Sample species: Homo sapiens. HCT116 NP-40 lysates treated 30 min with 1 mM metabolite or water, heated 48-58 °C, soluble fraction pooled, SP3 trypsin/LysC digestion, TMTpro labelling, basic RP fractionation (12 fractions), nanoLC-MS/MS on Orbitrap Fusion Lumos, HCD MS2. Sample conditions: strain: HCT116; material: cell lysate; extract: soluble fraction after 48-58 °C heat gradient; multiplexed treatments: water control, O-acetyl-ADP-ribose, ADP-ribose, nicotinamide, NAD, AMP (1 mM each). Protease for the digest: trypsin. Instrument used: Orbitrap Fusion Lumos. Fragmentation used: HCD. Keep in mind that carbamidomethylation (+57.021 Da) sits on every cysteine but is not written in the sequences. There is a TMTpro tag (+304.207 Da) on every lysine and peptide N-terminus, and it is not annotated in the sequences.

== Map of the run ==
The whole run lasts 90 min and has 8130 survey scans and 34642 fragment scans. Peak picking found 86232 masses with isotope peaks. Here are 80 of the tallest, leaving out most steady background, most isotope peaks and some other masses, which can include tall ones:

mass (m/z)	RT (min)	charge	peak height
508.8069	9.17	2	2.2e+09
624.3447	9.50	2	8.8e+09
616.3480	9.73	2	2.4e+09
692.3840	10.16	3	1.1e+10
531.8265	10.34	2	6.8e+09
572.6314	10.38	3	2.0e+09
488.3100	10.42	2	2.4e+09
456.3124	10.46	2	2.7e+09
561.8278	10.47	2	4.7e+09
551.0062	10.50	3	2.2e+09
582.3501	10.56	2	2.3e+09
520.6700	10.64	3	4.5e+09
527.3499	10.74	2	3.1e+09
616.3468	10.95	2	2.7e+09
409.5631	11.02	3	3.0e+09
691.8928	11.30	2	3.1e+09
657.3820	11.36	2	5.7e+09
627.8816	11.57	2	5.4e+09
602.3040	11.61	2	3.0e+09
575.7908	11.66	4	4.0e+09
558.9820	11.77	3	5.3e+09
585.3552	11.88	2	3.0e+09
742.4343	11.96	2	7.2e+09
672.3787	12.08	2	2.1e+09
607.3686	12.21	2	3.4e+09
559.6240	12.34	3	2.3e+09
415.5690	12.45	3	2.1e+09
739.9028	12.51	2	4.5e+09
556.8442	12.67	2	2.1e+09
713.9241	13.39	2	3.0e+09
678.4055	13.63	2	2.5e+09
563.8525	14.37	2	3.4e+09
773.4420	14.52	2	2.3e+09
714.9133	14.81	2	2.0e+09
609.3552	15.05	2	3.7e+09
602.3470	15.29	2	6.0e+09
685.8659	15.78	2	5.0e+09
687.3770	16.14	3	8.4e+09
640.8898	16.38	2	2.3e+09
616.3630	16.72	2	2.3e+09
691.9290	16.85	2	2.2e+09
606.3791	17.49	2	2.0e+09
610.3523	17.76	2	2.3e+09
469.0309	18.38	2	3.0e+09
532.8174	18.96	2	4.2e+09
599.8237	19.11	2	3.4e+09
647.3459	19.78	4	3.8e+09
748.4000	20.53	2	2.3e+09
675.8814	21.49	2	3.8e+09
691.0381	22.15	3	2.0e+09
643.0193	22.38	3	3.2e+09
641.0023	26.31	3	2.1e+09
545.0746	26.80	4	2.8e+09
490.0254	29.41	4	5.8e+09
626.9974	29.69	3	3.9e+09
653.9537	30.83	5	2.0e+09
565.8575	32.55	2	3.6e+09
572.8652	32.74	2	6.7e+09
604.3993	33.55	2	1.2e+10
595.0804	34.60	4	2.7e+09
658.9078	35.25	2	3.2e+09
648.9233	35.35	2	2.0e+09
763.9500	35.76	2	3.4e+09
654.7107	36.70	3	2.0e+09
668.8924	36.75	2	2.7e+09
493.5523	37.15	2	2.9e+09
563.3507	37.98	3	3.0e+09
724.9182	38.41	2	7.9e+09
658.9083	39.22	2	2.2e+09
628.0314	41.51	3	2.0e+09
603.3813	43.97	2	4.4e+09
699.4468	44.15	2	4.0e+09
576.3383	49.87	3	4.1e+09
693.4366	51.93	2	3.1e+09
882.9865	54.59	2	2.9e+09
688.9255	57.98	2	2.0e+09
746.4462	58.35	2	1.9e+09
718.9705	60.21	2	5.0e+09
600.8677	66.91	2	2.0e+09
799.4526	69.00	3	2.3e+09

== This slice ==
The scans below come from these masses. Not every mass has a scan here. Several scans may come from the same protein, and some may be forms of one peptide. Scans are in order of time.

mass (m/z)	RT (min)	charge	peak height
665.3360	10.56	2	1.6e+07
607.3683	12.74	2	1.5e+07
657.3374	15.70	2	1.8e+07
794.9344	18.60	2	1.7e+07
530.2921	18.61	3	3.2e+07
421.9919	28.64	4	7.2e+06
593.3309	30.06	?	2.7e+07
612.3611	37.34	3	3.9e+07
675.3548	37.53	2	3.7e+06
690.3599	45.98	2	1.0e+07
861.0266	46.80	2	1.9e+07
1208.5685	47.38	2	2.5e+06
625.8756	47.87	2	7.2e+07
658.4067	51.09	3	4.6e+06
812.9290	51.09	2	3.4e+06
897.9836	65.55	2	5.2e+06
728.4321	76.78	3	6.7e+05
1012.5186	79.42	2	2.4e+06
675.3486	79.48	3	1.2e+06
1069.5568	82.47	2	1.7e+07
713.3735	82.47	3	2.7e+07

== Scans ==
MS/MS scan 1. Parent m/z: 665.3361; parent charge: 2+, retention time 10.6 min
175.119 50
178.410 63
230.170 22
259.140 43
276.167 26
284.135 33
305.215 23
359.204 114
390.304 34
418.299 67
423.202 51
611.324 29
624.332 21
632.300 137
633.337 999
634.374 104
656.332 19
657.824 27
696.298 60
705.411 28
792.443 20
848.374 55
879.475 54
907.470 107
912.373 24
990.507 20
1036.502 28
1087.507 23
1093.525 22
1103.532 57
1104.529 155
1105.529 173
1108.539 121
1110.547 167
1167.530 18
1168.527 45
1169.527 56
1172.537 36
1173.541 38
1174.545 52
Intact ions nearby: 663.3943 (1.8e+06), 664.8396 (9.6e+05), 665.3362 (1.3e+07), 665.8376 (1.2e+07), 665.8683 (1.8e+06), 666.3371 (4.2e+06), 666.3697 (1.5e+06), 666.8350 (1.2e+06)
Putative peptide: ITDASDM[Oxidation]TR [99%]
Source protein: Zinc finger protein ZPR1 (ZPR1, O75312)
Peak assignments:
175.119 50 y1
178.410 63 unknown
230.170 22 unknown
259.140 43 y2-NH3
276.167 26 y2
284.135 33 unknown
305.215 23 cleaved tag
359.204 114 y3-CH4SO
390.304 34 a1
418.299 67 b1
423.202 51 y3
611.324 29 unknown
624.332 21 unknown
632.300 137 y6-CH4SO
633.337 999 precursor-CH4SO++
634.374 104 b3
656.332 19 precursor-H2O++
657.824 27 unknown
696.298 60 y6
705.411 28 b4
792.443 20 b5
848.374 55 y8-CH4SO
879.475 54 a6
907.470 107 b6
912.373 24 y8
990.507 20 b7-CH4SO
1036.502 28 b7-H2O
1087.507 23 unknown
1093.525 22 unknown
1103.532 57 unknown
1104.529 155 unknown
1105.529 173 unknown
1108.539 121 unknown
1110.547 167 unknown
1167.530 18 unknown
1168.527 45 unknown
1169.527 56 unknown
1172.537 36 unknown
1173.541 38 unknown
1174.545 52 unknown

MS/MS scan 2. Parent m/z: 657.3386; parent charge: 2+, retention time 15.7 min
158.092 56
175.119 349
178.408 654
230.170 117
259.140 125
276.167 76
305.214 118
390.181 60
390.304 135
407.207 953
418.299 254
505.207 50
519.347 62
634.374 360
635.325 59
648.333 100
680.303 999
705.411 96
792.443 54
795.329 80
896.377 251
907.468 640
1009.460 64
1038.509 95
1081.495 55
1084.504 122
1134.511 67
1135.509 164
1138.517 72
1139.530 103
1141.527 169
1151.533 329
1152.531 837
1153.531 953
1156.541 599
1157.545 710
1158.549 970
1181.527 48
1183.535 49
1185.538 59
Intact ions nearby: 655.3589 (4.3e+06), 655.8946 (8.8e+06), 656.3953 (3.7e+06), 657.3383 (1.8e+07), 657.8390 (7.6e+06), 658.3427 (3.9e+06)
Against scan 1, this peptide measures about 15.99 Da lighter. Recurring here: scan 1's b1, b3, b4, b5, b6, y1 and y2. Shifted by that mass: that scan's y3 to 407.21, y6 to 680.30, y8 to 896.38.
Putative peptide: ITDASDMTR [99%]
Source protein: Zinc finger protein ZPR1 (ZPR1, O75312)
Peak assignments:
158.092 56 y1-NH3
175.119 349 y1
178.408 654 unknown
230.170 117 unknown
259.140 125 y2-NH3
276.167 76 y2
305.214 118 cleaved tag
390.181 60 y3-NH3
390.304 135 a1
407.207 953 y3
418.299 254 b1
505.207 50 y4-NH3
519.347 62 b2
634.374 360 b3
635.325 59 unknown
648.333 100 precursor-H2O++
680.303 999 y6
705.411 96 b4
792.443 54 b5
795.329 80 y7
896.377 251 y8
907.468 640 b6
1009.460 64 unknown
1038.509 95 b7
1081.495 55 unknown
1084.504 122 unknown
1134.511 67 unknown
1135.509 164 unknown
1138.517 72 unknown
1139.530 103 unknown
1141.527 169 unknown
1151.533 329 unknown
1152.531 837 unknown
1153.531 953 unknown
1156.541 599 unknown
1157.545 710 unknown
1158.549 970 unknown
1181.527 48 unknown
1183.535 49 unknown
1185.538 59 unknown

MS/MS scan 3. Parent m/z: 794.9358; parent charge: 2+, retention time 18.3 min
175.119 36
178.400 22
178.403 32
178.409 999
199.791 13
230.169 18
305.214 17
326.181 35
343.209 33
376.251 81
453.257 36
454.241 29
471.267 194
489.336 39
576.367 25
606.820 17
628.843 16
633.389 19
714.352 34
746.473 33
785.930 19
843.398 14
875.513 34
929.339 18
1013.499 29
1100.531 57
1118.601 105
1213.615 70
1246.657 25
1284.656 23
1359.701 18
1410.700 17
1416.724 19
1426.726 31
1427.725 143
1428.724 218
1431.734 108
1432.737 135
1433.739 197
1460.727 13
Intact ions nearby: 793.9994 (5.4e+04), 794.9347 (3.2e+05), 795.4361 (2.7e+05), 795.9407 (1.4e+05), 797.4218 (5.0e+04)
Putative peptide: AISGLEQDQPAR [99%]
Source protein: Zinc finger protein ZPR1 (ZPR1, O75312)
Peak assignments:
175.119 36 y1
178.400 22 unknown
178.403 32 unknown
178.409 999 unknown
199.791 13 unknown
230.169 18 unknown
305.214 17 cleaved tag
326.181 35 y3-NH3
343.209 33 y3
376.251 81 b1
453.257 36 y4-H2O
454.241 29 y4-NH3
471.267 194 y4
489.336 39 b2
576.367 25 b3
606.820 17 unknown
628.843 16 unknown
633.389 19 b4
714.352 34 y6
746.473 33 b5
785.930 19 precursor-H2O++
843.398 14 y7
875.513 34 b6
929.339 18 unknown
1013.499 29 y9
1100.531 57 y10
1118.601 105 b8
1213.615 70 y11
1246.657 25 b9
1284.656 23 unknown
1359.701 18 unknown
1410.700 17 unknown
1416.724 19 unknown
1426.726 31 unknown
1427.725 143 unknown
1428.724 218 unknown
1431.734 108 unknown
1432.737 135 unknown
1433.739 197 unknown
1460.727 13 unknown

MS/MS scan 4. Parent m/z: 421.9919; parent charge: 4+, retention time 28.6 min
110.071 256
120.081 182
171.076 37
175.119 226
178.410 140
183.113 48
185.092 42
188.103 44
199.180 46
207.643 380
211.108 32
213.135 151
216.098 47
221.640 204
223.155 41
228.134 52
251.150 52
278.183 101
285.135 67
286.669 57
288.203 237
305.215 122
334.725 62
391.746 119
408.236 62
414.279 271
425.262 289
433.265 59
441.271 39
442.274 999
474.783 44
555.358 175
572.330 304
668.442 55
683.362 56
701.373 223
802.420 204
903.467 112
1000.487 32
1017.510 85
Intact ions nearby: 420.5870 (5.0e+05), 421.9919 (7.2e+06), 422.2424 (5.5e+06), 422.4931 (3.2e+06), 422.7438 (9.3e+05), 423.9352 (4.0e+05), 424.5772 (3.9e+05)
Putative peptide: HILNTTEFHLR [99%]
Source protein: WD repeat-containing protein WRAP73 (WRAP73, Q9P2S5)
Peak assignments:
110.071 256 H immonium
120.081 182 F immonium
171.076 37 unknown
175.119 226 y1
178.410 140 unknown
183.113 48 unknown
185.092 42 unknown
188.103 44 int(NT-CO)
199.180 46 unknown
207.643 380 unknown
211.108 32 unknown
213.135 151 y3++
216.098 47 int(NT)
221.640 204 b1++
223.155 41 int(HL-CO)
228.134 52 int(LN)
251.150 52 int(HL)
278.183 101 b2++
285.135 67 int(FH)
286.669 57 y4++
288.203 237 y2
305.215 122 cleaved tag
334.725 62 b3++
391.746 119 b4++
408.236 62 y3-NH3
414.279 271 a1
425.262 289 y3
433.265 59 b5-H2O++
441.271 39 unknown
442.274 999 b1
474.783 44 unknown
555.358 175 b2
572.330 304 y4
668.442 55 b3
683.362 56 y5-H2O
701.373 223 y5
802.420 204 y6
903.467 112 y7
1000.487 32 y8-NH3
1017.510 85 y8

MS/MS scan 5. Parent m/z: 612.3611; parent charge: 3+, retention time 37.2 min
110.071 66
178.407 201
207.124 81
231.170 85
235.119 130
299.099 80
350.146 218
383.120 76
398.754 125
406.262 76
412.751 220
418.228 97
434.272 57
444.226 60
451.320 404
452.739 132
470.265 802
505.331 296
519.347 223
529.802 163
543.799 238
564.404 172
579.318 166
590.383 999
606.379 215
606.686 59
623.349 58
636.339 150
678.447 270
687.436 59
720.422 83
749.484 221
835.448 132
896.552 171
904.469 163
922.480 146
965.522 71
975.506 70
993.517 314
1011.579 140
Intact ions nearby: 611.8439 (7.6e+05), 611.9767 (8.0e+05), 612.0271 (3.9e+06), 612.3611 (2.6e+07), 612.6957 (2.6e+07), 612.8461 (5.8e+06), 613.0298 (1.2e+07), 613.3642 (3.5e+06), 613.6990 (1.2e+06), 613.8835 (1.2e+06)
Putative peptide: TLAPHDFANIK [99%]
Source protein: Coatomer subunit beta (COPB1, P53618)
Peak assignments:
110.071 66 H immonium
178.407 201 unknown
207.124 81 int(PH-CO)
231.170 85 unknown
235.119 130 int(PH)
299.099 80 unknown
350.146 218 int(PHD)
383.120 76 unknown
398.754 125 unknown
406.262 76 b1
412.751 220 b5++
418.228 97 unknown
434.272 57 unknown
444.226 60 unknown
451.320 404 y1
452.739 132 unknown
470.265 802 b6++
505.331 296 unknown
519.347 223 b2
529.802 163 unknown
543.799 238 b7++
564.404 172 y2
579.318 166 b8++
590.383 999 b3
606.379 215 unknown
606.686 59 precursor-NH3+++
623.349 58 y8++
636.339 150 b9++
678.447 270 y3
687.436 59 b4
720.422 83 unknown
749.484 221 y4
835.448 132 unknown
896.552 171 y5
904.469 163 unknown
922.480 146 unknown
965.522 71 unknown
975.506 70 unknown
993.517 314 unknown
1011.579 140 y6

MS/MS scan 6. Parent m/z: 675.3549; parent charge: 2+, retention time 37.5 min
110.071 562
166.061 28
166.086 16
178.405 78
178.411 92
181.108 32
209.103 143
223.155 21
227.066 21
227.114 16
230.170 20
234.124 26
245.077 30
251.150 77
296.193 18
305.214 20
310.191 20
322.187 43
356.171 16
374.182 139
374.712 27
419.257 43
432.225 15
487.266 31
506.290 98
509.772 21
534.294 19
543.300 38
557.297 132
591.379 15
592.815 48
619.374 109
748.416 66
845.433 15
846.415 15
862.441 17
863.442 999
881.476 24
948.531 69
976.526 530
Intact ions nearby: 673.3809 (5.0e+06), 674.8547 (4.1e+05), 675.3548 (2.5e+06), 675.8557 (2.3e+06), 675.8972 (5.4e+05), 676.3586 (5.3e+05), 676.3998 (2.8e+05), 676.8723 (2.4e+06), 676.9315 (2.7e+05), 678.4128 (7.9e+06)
Putative peptide: NSIEDIHAF [99%]
Source protein: Protein FAM114A2 (FAM114A2, Q9NRY5)
Peak assignments:
110.071 562 H immonium
166.061 28 unknown
166.086 16 y1
178.405 78 unknown
178.411 92 unknown
181.108 32 int(HA-CO)
209.103 143 int(HA)
223.155 21 int(IH-CO)
227.066 21 int(ED-H2O)
227.114 16 unknown
230.170 20 unknown
234.124 26 unknown
245.077 30 int(ED)
251.150 77 int(IH)
296.193 18 unknown
305.214 20 cleaved tag
310.191 20 unknown
322.187 43 int(IHA)
356.171 16 y3-H2O
374.182 139 y3
374.712 27 unknown
419.257 43 b1
432.225 15 unknown
487.266 31 y4
506.290 98 b2
509.772 21 unknown
534.294 19 unknown
543.300 38 unknown
557.297 132 b7++
591.379 15 a3
592.815 48 b8++
619.374 109 b3
748.416 66 b4
845.433 15 b5-H2O
846.415 15 b5-NH3
862.441 17 unknown
863.442 999 b5
881.476 24 unknown
948.531 69 a6
976.526 530 b6

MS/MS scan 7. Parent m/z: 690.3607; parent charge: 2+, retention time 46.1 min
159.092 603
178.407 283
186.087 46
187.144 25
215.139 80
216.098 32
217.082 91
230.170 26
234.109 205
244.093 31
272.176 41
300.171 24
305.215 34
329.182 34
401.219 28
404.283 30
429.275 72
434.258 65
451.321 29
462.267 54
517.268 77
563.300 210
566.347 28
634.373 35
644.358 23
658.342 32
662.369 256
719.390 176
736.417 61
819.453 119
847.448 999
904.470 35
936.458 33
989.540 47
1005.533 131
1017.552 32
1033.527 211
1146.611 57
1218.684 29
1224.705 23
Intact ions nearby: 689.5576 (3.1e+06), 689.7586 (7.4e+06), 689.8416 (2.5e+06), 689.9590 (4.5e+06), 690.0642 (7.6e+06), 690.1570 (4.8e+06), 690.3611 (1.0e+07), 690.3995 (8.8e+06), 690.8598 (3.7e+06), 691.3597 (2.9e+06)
Putative peptide: EEVGQWLTN [99%]
Source protein: CCR4-NOT transcription complex subunit 3 (CNOT3, O75175)
Peak assignments:
159.092 603 W immonium
178.407 283 unknown
186.087 46 int(GQ)
187.144 25 int(LT-CO)
215.139 80 int(LT)
216.098 32 y2-H2O
217.082 91 y2-NH3
230.170 26 unknown
234.109 205 y2
244.093 31 unknown
272.176 41 int(WL-CO)
300.171 24 int(WL)
305.215 34 cleaved tag
329.182 34 y3-H2O
401.219 28 int(WLT)
404.283 30 unknown
429.275 72 unknown
434.258 65 b1
451.321 29 unknown
462.267 54 unknown
517.268 77 unknown
563.300 210 b2
566.347 28 unknown
634.373 35 a3
644.358 23 b3-H2O
658.342 32 unknown
662.369 256 b3
719.390 176 b4
736.417 61 unknown
819.453 119 a5
847.448 999 b5
904.470 35 unknown
936.458 33 unknown
989.540 47 unknown
1005.533 131 a6
1017.552 32 unknown
1033.527 211 b6
1146.611 57 b7
1218.684 29 unknown
1224.705 23 unknown

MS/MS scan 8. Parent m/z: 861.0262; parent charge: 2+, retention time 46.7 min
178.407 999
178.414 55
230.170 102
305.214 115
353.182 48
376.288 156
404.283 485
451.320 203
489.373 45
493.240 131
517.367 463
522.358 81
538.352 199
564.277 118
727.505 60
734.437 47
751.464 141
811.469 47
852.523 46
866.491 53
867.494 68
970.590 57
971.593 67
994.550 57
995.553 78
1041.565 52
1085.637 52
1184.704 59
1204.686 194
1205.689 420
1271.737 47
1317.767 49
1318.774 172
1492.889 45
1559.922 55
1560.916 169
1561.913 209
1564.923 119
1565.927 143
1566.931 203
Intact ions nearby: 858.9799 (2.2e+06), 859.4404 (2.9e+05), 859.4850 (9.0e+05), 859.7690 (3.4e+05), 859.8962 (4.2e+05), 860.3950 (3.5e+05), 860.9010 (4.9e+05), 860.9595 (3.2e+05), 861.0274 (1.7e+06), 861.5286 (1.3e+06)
Putative peptide: VLPIQDNVSK [99%]
Source protein: Protein FAM114A2 (FAM114A2, Q9NRY5)
Peak assignments:
178.407 999 unknown
178.414 55 unknown
230.170 102 unknown
305.214 115 cleaved tag
353.182 48 unknown
376.288 156 a1
404.283 485 b1
451.320 203 y1
489.373 45 a2
493.240 131 unknown
517.367 463 b2
522.358 81 unknown
538.352 199 y2
564.277 118 unknown
727.505 60 b4
734.437 47 y4-NH3
751.464 141 y4
811.469 47 unknown
852.523 46 unknown
866.491 53 y5
867.494 68 unknown
970.590 57 b6
971.593 67 b6 iso1
994.550 57 y6
995.553 78 unknown
1041.565 52 unknown
1085.637 52 unknown
1184.704 59 unknown
1204.686 194 y8
1205.689 420 unknown
1271.737 47 unknown
1317.767 49 y9
1318.774 172 unknown
1492.889 45 unknown
1559.922 55 unknown
1560.916 169 unknown
1561.913 209 unknown
1564.923 119 unknown
1565.927 143 unknown
1566.931 203 unknown

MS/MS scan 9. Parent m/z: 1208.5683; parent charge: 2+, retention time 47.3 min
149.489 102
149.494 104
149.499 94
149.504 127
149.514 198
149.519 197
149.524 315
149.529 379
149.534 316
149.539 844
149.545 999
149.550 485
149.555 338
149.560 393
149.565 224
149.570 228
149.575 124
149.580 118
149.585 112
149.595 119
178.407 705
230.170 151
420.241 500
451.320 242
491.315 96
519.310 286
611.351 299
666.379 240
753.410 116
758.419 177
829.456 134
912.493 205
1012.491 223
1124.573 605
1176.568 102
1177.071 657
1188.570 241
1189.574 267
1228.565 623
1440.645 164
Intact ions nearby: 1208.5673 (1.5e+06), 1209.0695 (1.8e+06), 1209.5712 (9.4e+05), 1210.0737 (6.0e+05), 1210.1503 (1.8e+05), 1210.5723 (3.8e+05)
Putative peptide: DVFSGSDTDPDM[Oxidation]AFCK [99%]
Source protein: Multifunctional procollagen lysine hydroxylase and glycosyltransferase LH3 (PLOD3, O60568)
Peak assignments:
149.489 102 unknown
149.494 104 unknown
149.499 94 unknown
149.504 127 unknown
149.514 198 unknown
149.519 197 unknown
149.524 315 unknown
149.529 379 unknown
149.534 316 unknown
149.539 844 unknown
149.545 999 unknown
149.550 485 unknown
149.555 338 unknown
149.560 393 unknown
149.565 224 unknown
149.570 228 unknown
149.575 124 unknown
149.580 118 unknown
149.585 112 unknown
149.595 119 unknown
178.407 705 unknown
230.170 151 unknown
420.241 500 b1
451.320 242 y1
491.315 96 a2
519.310 286 b2
611.351 299 y2
666.379 240 b3
753.410 116 b4
758.419 177 y3
829.456 134 y4
912.493 205 y5-CH4SO
1012.491 223 b7
1124.573 605 y7-CH4SO
1176.568 102 precursor-CH4SO++
1177.071 657 unknown
1188.570 241 y7
1189.574 267 y7 iso1
1228.565 623 b9
1440.645 164 b11

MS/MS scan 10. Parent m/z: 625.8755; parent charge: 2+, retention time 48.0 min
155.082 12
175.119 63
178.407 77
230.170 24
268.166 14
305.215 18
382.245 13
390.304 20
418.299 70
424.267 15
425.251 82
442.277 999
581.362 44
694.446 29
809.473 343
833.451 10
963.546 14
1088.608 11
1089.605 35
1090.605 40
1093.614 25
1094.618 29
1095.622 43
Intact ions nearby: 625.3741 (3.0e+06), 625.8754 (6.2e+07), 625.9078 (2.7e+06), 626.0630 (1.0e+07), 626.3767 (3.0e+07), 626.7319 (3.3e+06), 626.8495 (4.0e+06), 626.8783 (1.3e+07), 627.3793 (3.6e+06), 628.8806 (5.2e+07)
Putative peptide: LYLDPGLR [99%]
Source protein: Multifunctional procollagen lysine hydroxylase and glycosyltransferase LH3 (PLOD3, O60568)
Peak assignments:
155.082 12 int(PG)
175.119 63 y1
178.407 77 unknown
230.170 24 unknown
268.166 14 int(PGL)
305.215 18 cleaved tag
382.245 13 unknown
390.304 20 a1
418.299 70 b1
424.267 15 y4-H2O
425.251 82 y4-NH3
442.277 999 y4
581.362 44 b2
694.446 29 b3
809.473 343 b4
833.451 10 y7
963.546 14 b6
1088.608 11 unknown
1089.605 35 unknown
1090.605 40 unknown
1093.614 25 unknown
1094.618 29 unknown
1095.622 43 unknown

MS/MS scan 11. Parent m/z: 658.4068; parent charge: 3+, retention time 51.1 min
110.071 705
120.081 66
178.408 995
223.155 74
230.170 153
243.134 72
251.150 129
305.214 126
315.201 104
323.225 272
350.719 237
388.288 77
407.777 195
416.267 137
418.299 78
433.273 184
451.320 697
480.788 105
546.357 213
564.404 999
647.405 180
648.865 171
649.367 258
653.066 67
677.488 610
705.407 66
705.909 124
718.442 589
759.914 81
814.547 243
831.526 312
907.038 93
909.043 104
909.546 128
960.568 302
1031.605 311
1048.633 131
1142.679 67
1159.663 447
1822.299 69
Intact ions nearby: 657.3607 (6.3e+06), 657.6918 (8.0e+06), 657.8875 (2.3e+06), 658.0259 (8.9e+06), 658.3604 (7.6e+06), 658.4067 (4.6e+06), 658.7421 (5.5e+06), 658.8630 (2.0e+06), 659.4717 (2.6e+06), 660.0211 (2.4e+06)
Putative peptide: no peptide assigned

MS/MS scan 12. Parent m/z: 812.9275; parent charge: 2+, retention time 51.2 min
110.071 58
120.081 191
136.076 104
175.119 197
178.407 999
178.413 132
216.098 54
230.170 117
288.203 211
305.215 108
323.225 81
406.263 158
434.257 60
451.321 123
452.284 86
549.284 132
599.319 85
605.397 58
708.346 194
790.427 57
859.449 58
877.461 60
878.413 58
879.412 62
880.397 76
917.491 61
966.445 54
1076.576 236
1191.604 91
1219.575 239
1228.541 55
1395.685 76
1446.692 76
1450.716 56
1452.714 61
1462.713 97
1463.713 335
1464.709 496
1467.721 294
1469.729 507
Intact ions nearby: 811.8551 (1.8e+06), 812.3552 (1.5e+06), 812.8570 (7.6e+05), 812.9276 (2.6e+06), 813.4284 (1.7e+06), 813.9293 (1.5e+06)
Putative peptide: EDIQSVMTEIR [99%]
Source protein: Coatomer subunit beta (COPB1, P53618)
Peak assignments:
110.071 58 unknown
120.081 191 unknown
136.076 104 unknown
175.119 197 y1
178.407 999 unknown
178.413 132 unknown
216.098 54 unknown
230.170 117 unknown
288.203 211 y2
305.215 108 cleaved tag
323.225 81 unknown
406.263 158 a1
434.257 60 b1
451.321 123 unknown
452.284 86 unknown
549.284 132 b2
599.319 85 unknown
605.397 58 unknown
708.346 194 unknown
790.427 57 b4
859.449 58 b5-H2O
877.461 60 b5
878.413 58 unknown
879.412 62 unknown
880.397 76 unknown
917.491 61 unknown
966.445 54 unknown
1076.576 236 y9
1191.604 91 y10
1219.575 239 unknown
1228.541 55 unknown
1395.685 76 unknown
1446.692 76 unknown
1450.716 56 unknown
1452.714 61 unknown
1462.713 97 unknown
1463.713 335 unknown
1464.709 496 unknown
1467.721 294 unknown
1469.729 507 unknown

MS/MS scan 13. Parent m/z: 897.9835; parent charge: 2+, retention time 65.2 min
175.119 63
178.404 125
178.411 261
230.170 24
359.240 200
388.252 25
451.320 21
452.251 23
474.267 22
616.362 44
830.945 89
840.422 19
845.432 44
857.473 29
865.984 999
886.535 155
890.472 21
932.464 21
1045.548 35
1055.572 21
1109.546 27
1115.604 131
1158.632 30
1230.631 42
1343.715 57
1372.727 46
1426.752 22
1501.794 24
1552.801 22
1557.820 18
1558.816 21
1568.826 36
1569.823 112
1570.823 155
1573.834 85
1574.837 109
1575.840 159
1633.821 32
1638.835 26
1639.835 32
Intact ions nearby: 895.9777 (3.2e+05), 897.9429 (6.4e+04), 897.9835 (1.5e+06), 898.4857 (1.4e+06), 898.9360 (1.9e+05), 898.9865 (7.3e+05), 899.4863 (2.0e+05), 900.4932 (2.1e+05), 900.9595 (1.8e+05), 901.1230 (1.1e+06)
Putative peptide: M[Oxidation]LDNDSILVDAIR [99%]
Source protein: CCR4-NOT transcription complex subunit 3 (CNOT3, O75175)
Peak assignments:
175.119 63 y1
178.404 125 unknown
178.411 261 unknown
230.170 24 unknown
359.240 200 y3
388.252 25 unknown
451.320 21 unknown
452.251 23 b1
474.267 22 y4
616.362 44 b3-CH4SO
830.945 89 unknown
840.422 19 unknown
845.432 44 b5-CH4SO
857.473 29 unknown
865.984 999 precursor-CH4SO++
886.535 155 y8
890.472 21 unknown
932.464 21 b6-CH4SO
1045.548 35 b7-CH4SO
1055.572 21 unknown
1109.546 27 b7
1115.604 131 y10
1158.632 30 b8-CH4SO
1230.631 42 y11
1343.715 57 y12
1372.727 46 b10-CH4SO
1426.752 22 unknown
1501.794 24 unknown
1552.801 22 unknown
1557.820 18 unknown
1558.816 21 unknown
1568.826 36 unknown
1569.823 112 unknown
1570.823 155 unknown
1573.834 85 unknown
1574.837 109 unknown
1575.840 159 unknown
1633.821 32 unknown
1638.835 26 unknown
1639.835 32 unknown

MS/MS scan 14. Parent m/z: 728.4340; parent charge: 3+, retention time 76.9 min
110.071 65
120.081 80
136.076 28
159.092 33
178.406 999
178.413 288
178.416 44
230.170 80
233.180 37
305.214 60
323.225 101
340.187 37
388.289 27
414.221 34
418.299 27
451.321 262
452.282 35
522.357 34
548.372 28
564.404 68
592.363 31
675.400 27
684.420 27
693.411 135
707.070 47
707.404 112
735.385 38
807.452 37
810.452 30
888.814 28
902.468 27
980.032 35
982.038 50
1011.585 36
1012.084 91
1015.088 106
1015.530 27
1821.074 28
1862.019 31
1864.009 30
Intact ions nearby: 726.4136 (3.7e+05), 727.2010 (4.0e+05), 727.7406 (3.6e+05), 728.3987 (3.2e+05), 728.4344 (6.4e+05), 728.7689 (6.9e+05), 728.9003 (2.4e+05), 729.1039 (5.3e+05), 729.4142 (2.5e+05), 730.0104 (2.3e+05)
Putative peptide: unknown

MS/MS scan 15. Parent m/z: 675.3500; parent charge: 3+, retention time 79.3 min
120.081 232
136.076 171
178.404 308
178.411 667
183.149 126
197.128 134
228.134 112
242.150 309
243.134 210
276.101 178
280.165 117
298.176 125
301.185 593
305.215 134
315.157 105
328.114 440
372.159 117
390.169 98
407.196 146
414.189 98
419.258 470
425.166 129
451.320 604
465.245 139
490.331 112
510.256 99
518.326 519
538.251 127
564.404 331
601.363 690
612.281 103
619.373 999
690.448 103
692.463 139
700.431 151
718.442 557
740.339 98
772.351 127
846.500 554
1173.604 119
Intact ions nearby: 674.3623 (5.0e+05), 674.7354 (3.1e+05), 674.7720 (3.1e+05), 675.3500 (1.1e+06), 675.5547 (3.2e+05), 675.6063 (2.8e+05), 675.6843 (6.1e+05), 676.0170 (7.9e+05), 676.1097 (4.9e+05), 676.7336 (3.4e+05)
Putative peptide: NVTVQPDDPISFM[Oxidation]QL [99%]
Source protein: Coatomer subunit beta (COPB1, P53618)
Peak assignments:
120.081 232 F immonium
136.076 171 unknown
178.404 308 unknown
178.411 667 unknown
183.149 126 unknown
197.128 134 unknown
228.134 112 int(VQ)
242.150 309 y2-H2O
243.134 210 y2-NH3
276.101 178 int(M[Oxidation]Q)
280.165 117 int(PIS-H2O)
298.176 125 int(PIS)
301.185 593 unknown
305.215 134 cleaved tag
315.157 105 unknown
328.114 440 int(PDD)
372.159 117 unknown
390.169 98 y3-NH3
407.196 146 y3
414.189 98 unknown
419.258 470 b1
425.166 129 int(PDDP)
451.320 604 unknown
465.245 139 unknown
490.331 112 a2
510.256 99 unknown
518.326 519 b2
538.251 127 int(PDDPI)
564.404 331 unknown
601.363 690 b3-H2O
612.281 103 unknown
619.373 999 b3
690.448 103 a4
692.463 139 unknown
700.431 151 b4-H2O
718.442 557 b4
740.339 98 unknown
772.351 127 unknown
846.500 554 b5
1173.604 119 b8

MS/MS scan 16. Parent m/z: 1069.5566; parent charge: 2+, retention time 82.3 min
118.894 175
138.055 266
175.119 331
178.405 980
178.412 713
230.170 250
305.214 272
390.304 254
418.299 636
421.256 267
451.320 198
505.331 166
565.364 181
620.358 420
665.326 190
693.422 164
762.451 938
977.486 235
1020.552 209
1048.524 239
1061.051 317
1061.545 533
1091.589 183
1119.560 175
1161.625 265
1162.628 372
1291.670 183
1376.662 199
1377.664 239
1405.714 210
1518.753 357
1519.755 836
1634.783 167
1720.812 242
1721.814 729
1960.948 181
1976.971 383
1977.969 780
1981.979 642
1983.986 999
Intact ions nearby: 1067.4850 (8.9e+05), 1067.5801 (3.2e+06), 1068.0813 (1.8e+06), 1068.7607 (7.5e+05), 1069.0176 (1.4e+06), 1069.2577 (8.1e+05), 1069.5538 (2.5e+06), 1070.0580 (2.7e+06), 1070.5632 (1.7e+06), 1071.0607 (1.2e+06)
Putative peptide: LSDNNEAAAADVLEFVR [99%]
Source protein: Coatomer subunit beta (COPB1, P53618)
Peak assignments:
118.894 175 unknown
138.055 266 unknown
175.119 331 y1
178.405 980 unknown
178.412 713 unknown
230.170 250 unknown
305.214 272 cleaved tag
390.304 254 a1
418.299 636 b1
421.256 267 y3
451.320 198 unknown
505.331 166 b2
565.364 181 unknown
620.358 420 b3
665.326 190 unknown
693.422 164 unknown
762.451 938 y6
977.486 235 b6
1020.552 209 unknown
1048.524 239 b7
1061.051 317 precursor-NH3++
1061.545 533 precursor-NH3++ iso1
1091.589 183 unknown
1119.560 175 b8
1161.625 265 y11
1162.628 372 y11 iso1
1291.670 183 unknown
1376.662 199 b11
1377.664 239 b11 iso1
1405.714 210 unknown
1518.753 357 y14
1519.755 836 unknown
1634.783 167 unknown
1720.812 242 y16
1721.814 729 unknown
1960.948 181 unknown
1976.971 383 unknown
1977.969 780 unknown
1981.979 642 unknown
1983.986 999 unknown

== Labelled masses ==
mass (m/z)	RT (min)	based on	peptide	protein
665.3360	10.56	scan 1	ITDASDM[Oxidation]TR	ZPR1
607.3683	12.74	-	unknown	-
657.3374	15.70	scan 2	ITDASDMTR	ZPR1
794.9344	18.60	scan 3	AISGLEQDQPAR	ZPR1
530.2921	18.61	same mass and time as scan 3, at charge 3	AISGLEQDQPAR	ZPR1
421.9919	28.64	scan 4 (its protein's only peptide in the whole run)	HILNTTEFHLR	WRAP73 (rests on one peptide)
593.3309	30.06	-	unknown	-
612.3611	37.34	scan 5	TLAPHDFANIK	COPB1
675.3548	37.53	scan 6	NSIEDIHAF	FAM114A2
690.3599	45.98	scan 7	EEVGQWLTN	CNOT3
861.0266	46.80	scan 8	VLPIQDNVSK	FAM114A2
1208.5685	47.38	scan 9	DVFSGSDTDPDM[Oxidation]AFCK	PLOD3
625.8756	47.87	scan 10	LYLDPGLR	PLOD3
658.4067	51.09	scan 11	unknown	-
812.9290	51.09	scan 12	EDIQSVMTEIR	COPB1
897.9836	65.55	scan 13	M[Oxidation]LDNDSILVDAIR	CNOT3
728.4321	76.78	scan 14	unknown	-
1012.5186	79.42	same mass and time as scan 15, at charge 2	NVTVQPDDPISFM[Oxidation]QL	COPB1
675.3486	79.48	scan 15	NVTVQPDDPISFM[Oxidation]QL	COPB1
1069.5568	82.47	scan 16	LSDNNEAAAADVLEFVR	COPB1
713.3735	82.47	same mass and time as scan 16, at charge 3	LSDNNEAAAADVLEFVR	COPB1

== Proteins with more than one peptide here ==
- Scans 1, 2 and 3: 2 peptides of Zinc finger protein ZPR1 (ZPR1, O75312). These scans cover residues 153-164 and 315-323 of its 459 residues.
- Scans 5, 12, 15 and 16: 4 peptides of Coatomer subunit beta (COPB1, P53618). These scans cover residues 409-425, 470-480, 662-676 and 776-786 of its 953 residues.
- Scans 6 and 8: 2 peptides of Protein FAM114A2 (FAM114A2, Q9NRY5). These scans cover residues 66-75 and 369-377 of its 505 residues.
- Scans 7 and 13: 2 peptides of CCR4-NOT transcription complex subunit 3 (CNOT3, O75175). These scans cover residues 122-130 and 189-201 of its 753 residues.
- Scans 9 and 10: 2 peptides of Multifunctional procollagen lysine hydroxylase and glycosyltransferase LH3 (PLOD3, O60568). These scans cover residues 198-205 and 480-495 of its 738 residues.